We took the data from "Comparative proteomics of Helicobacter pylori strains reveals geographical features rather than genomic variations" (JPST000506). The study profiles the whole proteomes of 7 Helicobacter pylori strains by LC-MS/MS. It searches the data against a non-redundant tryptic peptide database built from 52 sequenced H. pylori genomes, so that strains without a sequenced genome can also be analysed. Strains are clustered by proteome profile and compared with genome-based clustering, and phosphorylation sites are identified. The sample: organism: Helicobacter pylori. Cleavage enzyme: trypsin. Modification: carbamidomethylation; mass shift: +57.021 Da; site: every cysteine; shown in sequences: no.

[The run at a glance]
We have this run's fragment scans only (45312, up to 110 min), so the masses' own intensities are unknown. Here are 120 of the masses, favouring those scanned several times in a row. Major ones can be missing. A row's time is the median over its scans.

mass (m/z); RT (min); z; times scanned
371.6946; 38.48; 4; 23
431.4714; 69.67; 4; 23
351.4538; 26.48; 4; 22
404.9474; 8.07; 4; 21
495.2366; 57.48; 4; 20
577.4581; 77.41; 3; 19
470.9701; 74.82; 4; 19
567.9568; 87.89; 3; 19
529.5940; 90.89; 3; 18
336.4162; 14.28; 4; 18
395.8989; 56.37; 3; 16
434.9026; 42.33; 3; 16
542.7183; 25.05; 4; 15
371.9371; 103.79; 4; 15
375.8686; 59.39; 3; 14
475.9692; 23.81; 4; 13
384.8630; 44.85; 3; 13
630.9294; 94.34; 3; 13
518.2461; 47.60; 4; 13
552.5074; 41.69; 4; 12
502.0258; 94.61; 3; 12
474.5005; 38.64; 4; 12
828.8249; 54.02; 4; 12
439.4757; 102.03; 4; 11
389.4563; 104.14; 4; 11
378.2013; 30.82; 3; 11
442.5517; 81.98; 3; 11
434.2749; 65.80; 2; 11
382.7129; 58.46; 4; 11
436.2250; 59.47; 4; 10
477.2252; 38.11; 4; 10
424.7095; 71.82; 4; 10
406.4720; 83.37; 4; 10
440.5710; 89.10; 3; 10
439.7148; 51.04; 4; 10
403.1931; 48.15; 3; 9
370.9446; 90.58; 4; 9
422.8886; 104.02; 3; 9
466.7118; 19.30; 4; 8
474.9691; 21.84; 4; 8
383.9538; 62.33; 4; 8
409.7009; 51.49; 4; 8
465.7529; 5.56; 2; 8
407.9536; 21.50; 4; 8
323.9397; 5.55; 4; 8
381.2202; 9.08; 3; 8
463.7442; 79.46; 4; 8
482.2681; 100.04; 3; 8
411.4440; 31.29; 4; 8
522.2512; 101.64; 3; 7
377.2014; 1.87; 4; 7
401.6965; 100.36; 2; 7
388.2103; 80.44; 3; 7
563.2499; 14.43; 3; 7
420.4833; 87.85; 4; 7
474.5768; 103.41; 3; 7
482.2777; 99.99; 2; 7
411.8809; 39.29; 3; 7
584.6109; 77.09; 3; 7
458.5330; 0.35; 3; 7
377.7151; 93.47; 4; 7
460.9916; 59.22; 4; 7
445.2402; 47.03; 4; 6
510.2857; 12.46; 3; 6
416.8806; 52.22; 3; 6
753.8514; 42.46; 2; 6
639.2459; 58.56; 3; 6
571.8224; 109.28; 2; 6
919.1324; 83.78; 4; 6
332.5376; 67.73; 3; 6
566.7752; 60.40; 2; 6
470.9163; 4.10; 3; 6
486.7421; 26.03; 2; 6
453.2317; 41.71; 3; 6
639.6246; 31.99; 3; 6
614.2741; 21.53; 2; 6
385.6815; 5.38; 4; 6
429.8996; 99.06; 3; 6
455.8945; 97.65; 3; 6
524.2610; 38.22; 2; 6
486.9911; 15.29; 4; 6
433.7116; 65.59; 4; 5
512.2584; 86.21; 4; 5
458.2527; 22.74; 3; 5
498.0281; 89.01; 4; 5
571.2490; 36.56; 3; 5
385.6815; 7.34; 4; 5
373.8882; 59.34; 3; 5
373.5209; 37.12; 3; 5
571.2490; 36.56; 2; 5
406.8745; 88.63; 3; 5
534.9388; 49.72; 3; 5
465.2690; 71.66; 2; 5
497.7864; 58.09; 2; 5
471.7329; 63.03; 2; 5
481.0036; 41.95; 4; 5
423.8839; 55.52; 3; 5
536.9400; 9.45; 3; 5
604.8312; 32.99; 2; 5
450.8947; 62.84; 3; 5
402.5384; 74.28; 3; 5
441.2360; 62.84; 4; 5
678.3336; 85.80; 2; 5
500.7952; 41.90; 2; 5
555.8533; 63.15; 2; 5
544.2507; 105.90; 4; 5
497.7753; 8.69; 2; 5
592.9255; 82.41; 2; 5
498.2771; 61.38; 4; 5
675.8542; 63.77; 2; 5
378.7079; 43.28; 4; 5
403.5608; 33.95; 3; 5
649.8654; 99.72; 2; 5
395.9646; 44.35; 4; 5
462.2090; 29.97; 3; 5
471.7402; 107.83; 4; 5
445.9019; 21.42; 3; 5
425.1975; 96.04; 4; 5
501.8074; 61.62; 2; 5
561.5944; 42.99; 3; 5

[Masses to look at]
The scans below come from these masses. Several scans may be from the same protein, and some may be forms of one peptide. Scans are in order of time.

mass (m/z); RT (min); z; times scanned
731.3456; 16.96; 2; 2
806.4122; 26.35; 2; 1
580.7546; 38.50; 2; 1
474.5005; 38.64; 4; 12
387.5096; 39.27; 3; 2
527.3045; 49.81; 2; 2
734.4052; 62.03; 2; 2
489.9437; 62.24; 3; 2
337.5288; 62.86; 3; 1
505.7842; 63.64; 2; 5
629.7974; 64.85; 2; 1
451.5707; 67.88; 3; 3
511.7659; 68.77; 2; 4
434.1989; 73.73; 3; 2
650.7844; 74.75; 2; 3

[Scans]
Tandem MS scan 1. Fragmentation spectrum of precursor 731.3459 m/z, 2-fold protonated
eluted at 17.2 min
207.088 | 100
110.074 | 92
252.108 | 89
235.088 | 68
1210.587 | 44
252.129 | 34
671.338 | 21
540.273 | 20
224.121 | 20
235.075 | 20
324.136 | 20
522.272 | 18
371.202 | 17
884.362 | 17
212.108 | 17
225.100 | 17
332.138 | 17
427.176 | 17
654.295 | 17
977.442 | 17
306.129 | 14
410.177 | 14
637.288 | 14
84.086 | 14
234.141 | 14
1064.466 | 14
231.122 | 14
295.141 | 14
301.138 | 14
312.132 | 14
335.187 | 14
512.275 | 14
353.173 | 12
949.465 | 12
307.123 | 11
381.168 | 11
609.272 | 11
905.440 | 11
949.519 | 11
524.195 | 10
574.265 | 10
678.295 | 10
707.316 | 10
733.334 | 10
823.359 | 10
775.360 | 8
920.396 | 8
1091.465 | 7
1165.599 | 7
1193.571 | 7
Assignments:
mz,ion
234.141,y2
371.202,y3
671.338,y5
1210.587,y11
252.108,b2
678.295,b7
905.440,b9
654.295,y5-NH3
1193.571,y11-NH3
332.138,b3-NH3
540.273,internal PGGTNI
110.074,Imm-H
Putative IDs:
1. HNPGGTNINWHSK (0.99)
From: Hop family outer membrane protein HopE (hopE, A0A0L6D671)

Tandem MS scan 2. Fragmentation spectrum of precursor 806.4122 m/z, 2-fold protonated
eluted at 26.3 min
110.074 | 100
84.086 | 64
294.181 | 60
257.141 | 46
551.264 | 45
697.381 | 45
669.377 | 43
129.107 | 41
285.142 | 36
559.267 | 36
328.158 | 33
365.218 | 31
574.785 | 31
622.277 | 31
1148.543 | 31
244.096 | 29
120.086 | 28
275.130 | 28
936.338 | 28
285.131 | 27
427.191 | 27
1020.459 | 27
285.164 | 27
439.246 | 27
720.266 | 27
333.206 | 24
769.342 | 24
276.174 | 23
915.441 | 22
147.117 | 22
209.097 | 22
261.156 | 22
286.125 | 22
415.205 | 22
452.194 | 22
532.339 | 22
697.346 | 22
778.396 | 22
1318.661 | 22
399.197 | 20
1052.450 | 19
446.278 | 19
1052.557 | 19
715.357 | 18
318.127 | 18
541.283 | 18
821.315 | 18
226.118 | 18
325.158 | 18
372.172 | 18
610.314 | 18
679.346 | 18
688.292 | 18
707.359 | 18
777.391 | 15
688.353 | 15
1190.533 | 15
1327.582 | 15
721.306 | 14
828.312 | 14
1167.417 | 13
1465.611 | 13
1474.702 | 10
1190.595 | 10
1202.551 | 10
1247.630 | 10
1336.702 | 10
Assignments:
mz,ion
294.181,y2
365.218,y3
707.359,y6
778.396,y7
1336.702,y12
276.174,b2
697.381,b6
1148.543,b10
574.785,b10 2+
1247.630,b11
1318.661,b12
446.278,y4-H2O
669.377,a6
110.074,Imm-H
Putative IDs:
1. KFGQVHHAENVAFK (0.98)
From: Heme oxygenase HugZ (hugZ, O25087)

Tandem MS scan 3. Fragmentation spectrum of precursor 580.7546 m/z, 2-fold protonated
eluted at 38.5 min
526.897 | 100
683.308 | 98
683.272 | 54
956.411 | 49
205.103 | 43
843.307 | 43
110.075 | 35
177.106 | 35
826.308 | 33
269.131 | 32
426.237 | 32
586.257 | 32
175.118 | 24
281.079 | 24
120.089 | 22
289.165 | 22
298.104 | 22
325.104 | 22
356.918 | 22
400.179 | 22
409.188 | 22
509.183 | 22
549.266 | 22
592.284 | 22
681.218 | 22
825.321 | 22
Assignments:
mz,ion
175.118,y1
289.165,y3
586.257,y5
683.308,y6
956.411,y8
409.188,y4-NH3
826.308,y7-NH3
177.106,a2
Putative IDs:
1. GFLCPCHGGR (0.99)
From: Ubiquinol-cytochrome c reductase iron-sulfur subunit (BB413_04520, A0A0B2EAA5)

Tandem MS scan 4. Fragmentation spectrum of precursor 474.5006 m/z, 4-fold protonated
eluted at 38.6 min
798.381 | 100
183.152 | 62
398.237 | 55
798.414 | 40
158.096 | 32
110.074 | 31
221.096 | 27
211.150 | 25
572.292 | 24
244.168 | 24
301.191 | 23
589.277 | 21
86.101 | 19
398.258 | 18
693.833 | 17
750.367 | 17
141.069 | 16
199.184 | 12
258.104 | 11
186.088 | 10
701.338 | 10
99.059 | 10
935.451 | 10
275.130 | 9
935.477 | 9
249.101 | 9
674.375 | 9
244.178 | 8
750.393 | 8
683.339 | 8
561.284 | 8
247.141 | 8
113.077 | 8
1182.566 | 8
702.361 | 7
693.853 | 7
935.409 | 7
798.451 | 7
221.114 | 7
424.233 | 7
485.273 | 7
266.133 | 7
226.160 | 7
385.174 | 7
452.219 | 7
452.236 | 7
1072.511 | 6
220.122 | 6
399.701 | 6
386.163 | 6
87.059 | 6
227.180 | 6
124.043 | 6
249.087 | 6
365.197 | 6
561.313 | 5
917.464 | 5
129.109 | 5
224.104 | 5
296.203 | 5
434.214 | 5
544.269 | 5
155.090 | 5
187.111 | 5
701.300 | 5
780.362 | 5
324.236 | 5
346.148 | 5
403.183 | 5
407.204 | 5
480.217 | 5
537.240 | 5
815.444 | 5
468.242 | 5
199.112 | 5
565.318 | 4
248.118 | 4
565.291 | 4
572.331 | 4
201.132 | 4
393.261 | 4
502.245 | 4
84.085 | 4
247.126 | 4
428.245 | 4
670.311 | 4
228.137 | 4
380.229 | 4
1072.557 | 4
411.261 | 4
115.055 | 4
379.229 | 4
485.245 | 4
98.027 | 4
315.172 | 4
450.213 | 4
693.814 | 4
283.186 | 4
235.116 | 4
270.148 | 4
Assignments:
mz,ion
244.168,y2
301.191,y3
398.237,y4
485.273,y5
701.338,y7
798.414,y8
399.701,y8 2+
935.451,y9
1072.511,y10
693.833,y13 2+
750.393,y14 2+
186.088,b2
380.229,y4-H2O
468.242,y5-NH3
683.339,y7-H2O
917.464,y9-H2O
1182.566,y11-H2O
403.183,internal QHH
411.261,internal PIIS
Putative IDs:
1. NAPIISVQHHPESSPGPK (0.99)
From: Carbamoyl phosphate synthase small chain (carA, A0ABD7CDD1)

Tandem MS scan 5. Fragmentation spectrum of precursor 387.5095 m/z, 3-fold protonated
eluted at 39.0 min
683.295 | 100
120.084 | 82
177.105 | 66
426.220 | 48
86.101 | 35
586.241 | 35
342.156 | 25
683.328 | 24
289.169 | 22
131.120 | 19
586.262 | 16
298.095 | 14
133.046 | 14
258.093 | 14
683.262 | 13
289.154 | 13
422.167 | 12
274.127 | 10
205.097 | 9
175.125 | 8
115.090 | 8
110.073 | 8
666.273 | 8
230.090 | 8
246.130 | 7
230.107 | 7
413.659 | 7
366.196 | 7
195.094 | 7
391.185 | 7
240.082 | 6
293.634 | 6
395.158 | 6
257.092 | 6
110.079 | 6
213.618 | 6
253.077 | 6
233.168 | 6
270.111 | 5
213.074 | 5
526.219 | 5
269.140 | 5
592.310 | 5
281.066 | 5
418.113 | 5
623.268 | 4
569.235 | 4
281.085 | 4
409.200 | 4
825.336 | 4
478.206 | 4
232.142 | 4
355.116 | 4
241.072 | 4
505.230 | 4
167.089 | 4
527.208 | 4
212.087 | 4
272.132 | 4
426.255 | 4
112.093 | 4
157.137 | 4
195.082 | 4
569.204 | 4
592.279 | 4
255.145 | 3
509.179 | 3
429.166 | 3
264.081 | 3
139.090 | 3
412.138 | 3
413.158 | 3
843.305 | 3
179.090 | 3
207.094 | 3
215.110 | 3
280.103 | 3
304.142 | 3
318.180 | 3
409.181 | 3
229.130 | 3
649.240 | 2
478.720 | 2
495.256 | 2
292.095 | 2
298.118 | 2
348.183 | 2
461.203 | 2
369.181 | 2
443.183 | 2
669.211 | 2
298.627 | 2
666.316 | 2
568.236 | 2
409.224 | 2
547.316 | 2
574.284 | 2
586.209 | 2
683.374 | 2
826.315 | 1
Assignments:
mz,ion
232.142,y2
426.220,y4
586.241,y5
293.634,y5 2+
683.295,y6
342.156,y6 2+
422.167,y7 2+
478.720,y8 2+
205.097,b2
318.180,b3
478.206,b4
215.110,y2-NH3
272.132,y3-NH3
409.200,y4-NH3
569.235,y5-NH3
666.273,y6-NH3
826.315,y7-NH3
413.659,y7-NH3 2+
177.105,a2
298.095,internal CH
355.116,internal CHG
412.138,internal CHGG
110.073,Imm-H
120.084,Imm-F
Putative IDs:
1. GFLCPCHGGR (0.99)
From: Ubiquinol-cytochrome c reductase iron-sulfur subunit (BB413_04520, A0A0B2EAA5)

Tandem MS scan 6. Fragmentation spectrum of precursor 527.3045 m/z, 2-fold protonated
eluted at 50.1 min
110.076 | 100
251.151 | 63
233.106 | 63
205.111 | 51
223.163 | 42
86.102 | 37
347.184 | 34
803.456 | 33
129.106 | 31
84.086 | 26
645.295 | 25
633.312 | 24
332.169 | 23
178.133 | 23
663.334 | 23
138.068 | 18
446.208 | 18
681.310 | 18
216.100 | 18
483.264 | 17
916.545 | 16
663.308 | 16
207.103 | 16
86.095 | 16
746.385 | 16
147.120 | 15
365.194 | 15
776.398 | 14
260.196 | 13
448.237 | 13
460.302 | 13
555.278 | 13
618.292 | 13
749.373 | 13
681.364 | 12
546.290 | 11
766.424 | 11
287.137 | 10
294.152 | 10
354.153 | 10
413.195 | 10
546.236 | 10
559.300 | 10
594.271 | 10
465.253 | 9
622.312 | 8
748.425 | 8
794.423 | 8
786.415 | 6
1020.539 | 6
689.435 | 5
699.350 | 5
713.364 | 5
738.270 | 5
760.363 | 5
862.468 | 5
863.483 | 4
Assignments:
mz,ion
260.196,y2
803.456,y7
916.545,y8
251.151,b2
681.310,b6
786.415,y7-NH3
663.308,b6-H2O
776.398,b7-H2O
86.095,Imm-L/I
Putative IDs:
1. HLEVSDLIK (0.98)
From: a variant or close relative of DUF3971 domain-containing protein (F7218_05790, A0A7K1P0Y6)

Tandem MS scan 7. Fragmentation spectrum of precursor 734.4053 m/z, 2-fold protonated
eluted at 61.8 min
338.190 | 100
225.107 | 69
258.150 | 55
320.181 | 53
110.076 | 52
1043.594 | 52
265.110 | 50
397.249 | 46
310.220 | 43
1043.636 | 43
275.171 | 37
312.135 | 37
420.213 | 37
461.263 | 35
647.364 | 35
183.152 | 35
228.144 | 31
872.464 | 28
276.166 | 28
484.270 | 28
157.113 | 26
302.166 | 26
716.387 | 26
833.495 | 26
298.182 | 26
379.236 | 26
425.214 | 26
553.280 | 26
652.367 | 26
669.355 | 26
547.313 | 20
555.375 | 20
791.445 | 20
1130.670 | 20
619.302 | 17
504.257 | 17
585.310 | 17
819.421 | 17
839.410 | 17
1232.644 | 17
Assignments:
mz,ion
275.171,y2
461.263,y4
647.364,y6
1043.594,y10
425.214,b4
258.150,y2-NH3
716.387,y7-H2O
669.355,y13-NH3 2+
504.257,b5-H2O
652.367,b13-H2O 2+
484.270,internal PLVSS
Putative IDs:
1. ISHSPLVSSVSVQK (0.90)
From: a variant or close relative of Carbamoyl phosphate synthase small chain (carA, A0ABD7CDD1)

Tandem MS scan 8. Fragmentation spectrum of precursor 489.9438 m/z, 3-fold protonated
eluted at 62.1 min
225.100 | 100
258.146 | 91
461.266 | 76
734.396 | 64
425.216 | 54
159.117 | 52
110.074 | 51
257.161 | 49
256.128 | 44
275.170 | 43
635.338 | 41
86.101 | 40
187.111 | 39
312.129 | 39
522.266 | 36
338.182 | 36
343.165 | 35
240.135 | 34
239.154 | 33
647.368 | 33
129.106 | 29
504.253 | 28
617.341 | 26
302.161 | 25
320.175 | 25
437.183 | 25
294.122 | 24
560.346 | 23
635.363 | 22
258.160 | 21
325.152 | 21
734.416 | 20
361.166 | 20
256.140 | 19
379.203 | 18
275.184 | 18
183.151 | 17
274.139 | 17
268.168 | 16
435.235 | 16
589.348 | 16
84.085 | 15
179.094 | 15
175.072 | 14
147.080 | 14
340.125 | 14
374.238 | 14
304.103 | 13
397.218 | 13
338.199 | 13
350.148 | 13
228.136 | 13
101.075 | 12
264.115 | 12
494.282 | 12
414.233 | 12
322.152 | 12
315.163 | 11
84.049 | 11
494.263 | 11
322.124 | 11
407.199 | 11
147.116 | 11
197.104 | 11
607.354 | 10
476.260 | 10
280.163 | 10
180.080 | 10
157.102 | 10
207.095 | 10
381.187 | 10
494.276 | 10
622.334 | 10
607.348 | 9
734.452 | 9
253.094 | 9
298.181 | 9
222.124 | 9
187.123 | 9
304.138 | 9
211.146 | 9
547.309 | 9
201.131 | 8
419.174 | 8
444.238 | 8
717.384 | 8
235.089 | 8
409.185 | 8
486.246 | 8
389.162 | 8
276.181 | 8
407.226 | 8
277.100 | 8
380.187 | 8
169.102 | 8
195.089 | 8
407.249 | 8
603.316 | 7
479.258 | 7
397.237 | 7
Same neutral mass as scan 7, at another charge and at about the same time. Shared peaks include that scan's b4, y2, y4 and y6.
Assignments:
mz,ion
147.116,y1
275.170,y2
374.238,y3
461.266,y4
560.346,y5
647.368,y6
734.396,y7
338.182,b3
425.216,b4
522.266,b5
635.363,b6
734.416,b7
257.161,y2-H2O
258.146,y2-NH3
444.238,y4-NH3
717.384,y7-NH3
320.175,b3-H2O
407.199,b4-H2O
504.253,b5-H2O
617.341,b6-H2O
397.218,a4
607.354,a6
256.128,internal VSS-H2O
274.139,internal VSS
304.138,internal HSP-H2O
312.129,internal SHS
315.163,internal SVQ
322.152,internal HSP
414.233,internal VSVQ
435.235,internal HSPL
Putative IDs:
1. ISHSPLVSSVSVQK (0.99)
From: a variant or close relative of Carbamoyl phosphate synthase small chain (carA, A0ABD7CDD1)

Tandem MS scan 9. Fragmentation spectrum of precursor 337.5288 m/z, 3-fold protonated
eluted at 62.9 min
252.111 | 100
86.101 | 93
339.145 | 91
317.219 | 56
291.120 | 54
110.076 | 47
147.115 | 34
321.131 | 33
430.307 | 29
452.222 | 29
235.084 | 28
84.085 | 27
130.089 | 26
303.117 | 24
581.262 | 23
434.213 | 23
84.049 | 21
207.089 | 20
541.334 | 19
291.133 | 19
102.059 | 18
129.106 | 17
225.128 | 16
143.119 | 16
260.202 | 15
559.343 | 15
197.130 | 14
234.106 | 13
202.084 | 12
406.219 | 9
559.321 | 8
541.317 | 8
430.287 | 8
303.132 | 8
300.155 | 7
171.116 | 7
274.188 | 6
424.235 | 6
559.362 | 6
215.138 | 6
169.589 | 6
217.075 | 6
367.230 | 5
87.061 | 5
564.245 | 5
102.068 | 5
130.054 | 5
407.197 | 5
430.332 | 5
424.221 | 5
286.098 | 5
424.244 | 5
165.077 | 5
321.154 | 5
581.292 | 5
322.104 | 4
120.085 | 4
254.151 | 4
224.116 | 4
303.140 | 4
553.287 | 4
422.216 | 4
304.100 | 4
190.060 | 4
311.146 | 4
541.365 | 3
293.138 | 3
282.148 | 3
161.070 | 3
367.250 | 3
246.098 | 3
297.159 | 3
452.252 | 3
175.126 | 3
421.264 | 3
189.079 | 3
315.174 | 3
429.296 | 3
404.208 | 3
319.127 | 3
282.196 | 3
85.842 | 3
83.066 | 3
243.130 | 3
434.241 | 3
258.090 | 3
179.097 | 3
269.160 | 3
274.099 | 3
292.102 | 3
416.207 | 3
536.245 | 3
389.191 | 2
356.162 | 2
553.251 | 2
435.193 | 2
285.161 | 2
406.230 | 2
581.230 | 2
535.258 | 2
Assignments:
mz,ion
147.115,y1
260.202,y2
317.219,y3
430.307,y4
559.343,y5
252.111,b2
339.145,b3
452.222,b4
581.262,b5
291.133,b5 2+
541.334,y5-H2O
235.084,b2-NH3
321.131,b3-H2O
161.070,b3-H2O 2+
434.213,b4-H2O
435.193,b4-NH3
564.245,b5-NH3
424.221,b8-NH3 2+
224.116,a2
311.146,a3
424.235,a4
202.084,internal NS
282.148,internal ELG-H2O
300.155,internal ELG
Putative IDs:
1. HNSLELGIK (0.99)
From: Outer membrane protein (B0X64_04445, A0A2A6UJ14)

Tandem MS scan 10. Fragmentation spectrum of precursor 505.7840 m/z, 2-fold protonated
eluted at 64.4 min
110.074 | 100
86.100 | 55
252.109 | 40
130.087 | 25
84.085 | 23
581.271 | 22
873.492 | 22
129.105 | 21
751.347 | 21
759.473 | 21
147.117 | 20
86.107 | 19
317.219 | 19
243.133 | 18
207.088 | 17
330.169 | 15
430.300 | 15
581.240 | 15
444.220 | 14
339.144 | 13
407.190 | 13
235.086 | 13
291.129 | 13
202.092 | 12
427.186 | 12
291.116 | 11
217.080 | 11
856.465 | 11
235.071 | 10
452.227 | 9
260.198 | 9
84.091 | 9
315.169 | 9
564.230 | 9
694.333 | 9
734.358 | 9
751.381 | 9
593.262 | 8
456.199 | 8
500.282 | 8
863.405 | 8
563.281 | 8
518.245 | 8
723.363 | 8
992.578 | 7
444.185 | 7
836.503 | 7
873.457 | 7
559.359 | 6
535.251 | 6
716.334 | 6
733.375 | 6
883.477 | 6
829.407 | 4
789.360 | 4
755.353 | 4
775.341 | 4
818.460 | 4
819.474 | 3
Same neutral mass as scan 9, in a different charge state, but 2 min later. The peaks in common include that scan's b2, b3, b4, b5, y2, y3 and y4.
Assignments:
mz,ion
260.198,y2
317.219,y3
430.300,y4
759.473,y7
873.492,y8
252.109,b2
339.144,b3
452.227,b4
581.271,b5
751.381,b7
130.087,y1-NH3
856.465,y8-NH3
235.086,b2-NH3
564.230,b5-NH3
733.375,b7-H2O
734.358,b7-NH3
243.133,internal LE
315.169,internal NSL
330.169,internal SLE
110.074,Imm-H
Putative IDs:
1. HNSLELGIK (0.99)
From: Outer membrane protein (B0X64_04445, A0A2A6UJ14)

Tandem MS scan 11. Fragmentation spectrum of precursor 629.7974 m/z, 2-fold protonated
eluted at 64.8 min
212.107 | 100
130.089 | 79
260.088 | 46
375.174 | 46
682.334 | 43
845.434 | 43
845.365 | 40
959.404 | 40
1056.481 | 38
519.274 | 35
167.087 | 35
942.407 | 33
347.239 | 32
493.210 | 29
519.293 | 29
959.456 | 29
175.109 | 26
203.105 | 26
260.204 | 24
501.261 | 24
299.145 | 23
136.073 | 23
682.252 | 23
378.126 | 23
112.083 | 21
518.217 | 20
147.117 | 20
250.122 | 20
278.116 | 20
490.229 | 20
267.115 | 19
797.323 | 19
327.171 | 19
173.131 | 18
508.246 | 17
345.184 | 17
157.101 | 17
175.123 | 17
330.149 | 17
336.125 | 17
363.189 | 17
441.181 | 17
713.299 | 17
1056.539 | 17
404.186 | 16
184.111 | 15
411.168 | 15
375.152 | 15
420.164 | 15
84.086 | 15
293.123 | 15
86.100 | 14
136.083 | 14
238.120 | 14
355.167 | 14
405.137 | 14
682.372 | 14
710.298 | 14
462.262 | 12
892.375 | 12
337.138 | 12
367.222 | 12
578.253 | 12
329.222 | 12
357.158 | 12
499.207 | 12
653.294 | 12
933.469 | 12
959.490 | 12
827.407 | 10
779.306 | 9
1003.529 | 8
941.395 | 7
Assignments:
mz,ion
462.262,y4
519.274,y5
682.334,y6
959.456,y8
1056.481,y9
203.105,b2
329.222,y3-H2O
501.261,y5-H2O
827.407,y7-H2O
942.407,y8-NH3
175.109,a2
136.073,Imm-Y
Putative IDs:
1. TTPNYYGDSIK (0.99)
From: DUF3971 domain-containing protein (F7218_05790, A0A7K1P0Y6)

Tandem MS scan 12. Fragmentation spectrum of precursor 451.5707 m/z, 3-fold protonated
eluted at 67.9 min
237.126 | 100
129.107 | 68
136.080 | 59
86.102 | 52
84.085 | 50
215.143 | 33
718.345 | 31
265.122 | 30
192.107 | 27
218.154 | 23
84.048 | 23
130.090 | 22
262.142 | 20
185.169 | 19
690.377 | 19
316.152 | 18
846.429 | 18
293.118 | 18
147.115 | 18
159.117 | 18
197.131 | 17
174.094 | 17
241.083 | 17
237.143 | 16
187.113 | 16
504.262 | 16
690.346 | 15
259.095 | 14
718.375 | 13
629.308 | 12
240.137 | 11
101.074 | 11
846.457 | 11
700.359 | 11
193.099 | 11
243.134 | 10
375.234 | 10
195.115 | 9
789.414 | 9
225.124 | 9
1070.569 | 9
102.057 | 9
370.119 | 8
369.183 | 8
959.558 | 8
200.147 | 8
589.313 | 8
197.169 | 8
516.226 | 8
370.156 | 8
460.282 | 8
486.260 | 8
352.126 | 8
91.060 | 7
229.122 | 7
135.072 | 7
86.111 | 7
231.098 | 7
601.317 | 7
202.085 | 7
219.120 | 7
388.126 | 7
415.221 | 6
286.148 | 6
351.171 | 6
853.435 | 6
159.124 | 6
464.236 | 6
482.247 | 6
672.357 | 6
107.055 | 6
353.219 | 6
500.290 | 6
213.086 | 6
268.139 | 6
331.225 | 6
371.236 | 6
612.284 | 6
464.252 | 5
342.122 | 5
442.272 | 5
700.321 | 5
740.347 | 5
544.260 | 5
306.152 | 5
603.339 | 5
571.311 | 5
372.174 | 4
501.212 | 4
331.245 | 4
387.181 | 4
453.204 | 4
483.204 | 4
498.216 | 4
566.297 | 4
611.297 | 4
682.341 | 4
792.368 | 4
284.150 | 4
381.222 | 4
Assignments:
mz,ion
147.115,y1
218.154,y2
460.282,y4
589.313,y5
718.375,y6
846.457,y7
959.558,y8
265.122,b2
130.090,y1-NH3
442.272,y4-H2O
571.311,y5-H2O
700.359,y6-H2O
351.171,y6-NH3 2+
415.221,y7-NH3 2+
1070.569,y9-H2O
237.126,a2
371.236,internal EIK
102.057,Imm-E
136.080,Imm-Y
Putative IDs:
1. TYEIKEEELAK (0.99)
From: Peptidyl-prolyl cis-trans isomerase (F7218_03255, A0A221J901)

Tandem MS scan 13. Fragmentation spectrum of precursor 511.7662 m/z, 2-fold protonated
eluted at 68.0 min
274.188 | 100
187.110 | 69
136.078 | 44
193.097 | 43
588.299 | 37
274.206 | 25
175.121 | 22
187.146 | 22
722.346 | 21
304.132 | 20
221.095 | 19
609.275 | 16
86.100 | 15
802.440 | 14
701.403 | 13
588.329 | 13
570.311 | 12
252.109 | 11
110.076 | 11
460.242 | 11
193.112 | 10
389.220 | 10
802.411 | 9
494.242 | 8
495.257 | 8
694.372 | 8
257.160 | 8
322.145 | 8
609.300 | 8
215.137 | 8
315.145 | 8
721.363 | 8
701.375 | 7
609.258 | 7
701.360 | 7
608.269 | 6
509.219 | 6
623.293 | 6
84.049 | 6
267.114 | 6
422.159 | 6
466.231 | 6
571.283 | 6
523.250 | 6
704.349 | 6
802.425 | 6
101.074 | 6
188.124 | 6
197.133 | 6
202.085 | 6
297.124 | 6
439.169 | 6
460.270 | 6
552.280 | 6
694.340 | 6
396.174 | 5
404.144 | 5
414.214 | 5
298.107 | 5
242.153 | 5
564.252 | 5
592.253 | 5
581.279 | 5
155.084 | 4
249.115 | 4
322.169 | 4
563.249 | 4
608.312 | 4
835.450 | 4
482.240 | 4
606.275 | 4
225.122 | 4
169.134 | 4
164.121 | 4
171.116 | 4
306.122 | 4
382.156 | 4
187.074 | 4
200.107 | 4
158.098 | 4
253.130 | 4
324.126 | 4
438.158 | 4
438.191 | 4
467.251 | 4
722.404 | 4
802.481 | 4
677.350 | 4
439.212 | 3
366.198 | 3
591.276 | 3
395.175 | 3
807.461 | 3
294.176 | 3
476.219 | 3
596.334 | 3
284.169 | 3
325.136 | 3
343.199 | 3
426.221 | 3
Assignments:
mz,ion
175.121,y1
274.188,y2
389.220,y3
701.403,y6
802.440,y7
221.095,b2
322.145,b3
257.160,y2-NH3
570.311,y5-H2O
571.283,y5-NH3
304.132,b3-H2O
193.097,a2
343.199,internal TLQ
86.100,Imm-L/I
136.078,Imm-Y
Putative IDs:
1. GYTLQADVR (0.99)
From: Outer membrane protein (B0X64_04445, A0A2A6UJ14)

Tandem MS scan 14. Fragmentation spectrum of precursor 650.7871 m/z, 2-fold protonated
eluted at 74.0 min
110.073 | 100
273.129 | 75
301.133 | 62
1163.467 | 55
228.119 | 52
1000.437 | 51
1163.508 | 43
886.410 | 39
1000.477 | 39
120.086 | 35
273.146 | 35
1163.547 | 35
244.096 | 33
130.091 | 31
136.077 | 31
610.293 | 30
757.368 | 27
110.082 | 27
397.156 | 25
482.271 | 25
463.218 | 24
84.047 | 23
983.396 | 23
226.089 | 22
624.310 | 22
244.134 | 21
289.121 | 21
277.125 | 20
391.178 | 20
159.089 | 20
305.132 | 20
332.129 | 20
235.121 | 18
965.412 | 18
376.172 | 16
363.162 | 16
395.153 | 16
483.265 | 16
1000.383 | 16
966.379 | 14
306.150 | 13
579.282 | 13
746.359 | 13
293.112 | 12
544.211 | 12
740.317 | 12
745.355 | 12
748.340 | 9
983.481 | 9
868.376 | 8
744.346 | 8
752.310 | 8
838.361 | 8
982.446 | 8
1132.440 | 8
Assignments:
mz,ion
463.218,y4
610.293,y5
757.368,y6
886.410,y7
1000.437,y8
1163.508,y9
301.133,b2
544.211,b4
838.361,b6
982.446,y8-H2O
397.156,b3-H2O
273.129,a2
110.073,Imm-H
136.077,Imm-Y
Putative IDs:
1. HYNEFFSNSR (0.99)
From: Carbamoyl phosphate synthase small chain (carA, A0ABD7CDD1)

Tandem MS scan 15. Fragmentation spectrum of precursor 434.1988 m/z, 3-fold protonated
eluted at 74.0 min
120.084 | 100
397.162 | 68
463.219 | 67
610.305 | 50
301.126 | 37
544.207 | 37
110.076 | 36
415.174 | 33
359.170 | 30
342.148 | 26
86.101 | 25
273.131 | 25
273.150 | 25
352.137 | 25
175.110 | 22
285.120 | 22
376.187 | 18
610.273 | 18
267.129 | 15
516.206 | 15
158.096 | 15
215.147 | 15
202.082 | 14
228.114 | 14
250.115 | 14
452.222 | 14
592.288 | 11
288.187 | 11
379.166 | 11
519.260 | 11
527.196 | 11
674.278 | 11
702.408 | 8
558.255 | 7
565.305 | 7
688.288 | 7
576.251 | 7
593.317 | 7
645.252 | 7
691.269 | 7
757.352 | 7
Same neutral mass as scan 14, at another charge and at about the same time. The peaks in common include that scan's b2, b4, y4 and y6.
Assignments:
mz,ion
376.187,y3
463.219,y4
757.352,y6
301.126,b2
415.174,b3
544.207,b4
691.269,b5
359.170,y3-NH3
592.288,y5-H2O
397.162,b3-H2O
273.131,a2
Putative IDs:
1. HYNEFFSNSR (0.99)
From: Carbamoyl phosphate synthase small chain (carA, A0ABD7CDD1)

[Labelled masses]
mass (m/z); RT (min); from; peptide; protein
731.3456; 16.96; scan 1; HNPGGTNINWHSK; hopE
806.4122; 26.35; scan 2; KFGQVHHAENVAFK; hugZ
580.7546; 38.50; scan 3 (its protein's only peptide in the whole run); GFLCPCHGGR; Ubiquinol-cytochrome c reductase iron-sulfur subunit (A0A0B2EAA5) (rests on one peptide)
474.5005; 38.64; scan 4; NAPIISVQHHPESSPGPK; carA
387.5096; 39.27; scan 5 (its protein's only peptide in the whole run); GFLCPCHGGR; Ubiquinol-cytochrome c reductase iron-sulfur subunit (A0A0B2EAA5) (rests on one peptide)
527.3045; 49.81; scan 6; HLEVSDLIK; a variant or close relative of DUF3971 domain-containing protein (A0A7K1P0Y6)
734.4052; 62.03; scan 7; ISHSPLVSSVSVQK; a variant or close relative of carA
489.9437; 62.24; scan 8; ISHSPLVSSVSVQK; a variant or close relative of carA
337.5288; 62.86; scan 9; HNSLELGIK; Outer membrane protein (A0A2A6UJ14)
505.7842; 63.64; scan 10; HNSLELGIK; Outer membrane protein (A0A2A6UJ14)
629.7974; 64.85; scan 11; TTPNYYGDSIK; DUF3971 domain-containing protein (A0A7K1P0Y6)
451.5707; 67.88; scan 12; TYEIKEEELAK; Peptidyl-prolyl cis-trans isomerase (A0A221J901)
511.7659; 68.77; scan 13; GYTLQADVR; Outer membrane protein (A0A2A6UJ14)
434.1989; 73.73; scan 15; HYNEFFSNSR; carA
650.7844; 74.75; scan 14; HYNEFFSNSR; carA

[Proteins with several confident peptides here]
- Scans 4, 7, 8, 14 and 15: 3 peptides of Carbamoyl phosphate synthase small chain (carA, A0ABD7CDD1) or of its close relatives.
- Scans 6 and 11: 2 peptides of DUF3971 domain-containing protein (F7218_05790, A0A7K1P0Y6) or of its close relatives.
- Scans 9, 10 and 13: 2 peptides of Outer membrane protein (B0X64_04445, A0A2A6UJ14). These scans cover residues 203-211 and 227-235 of its 248 residues.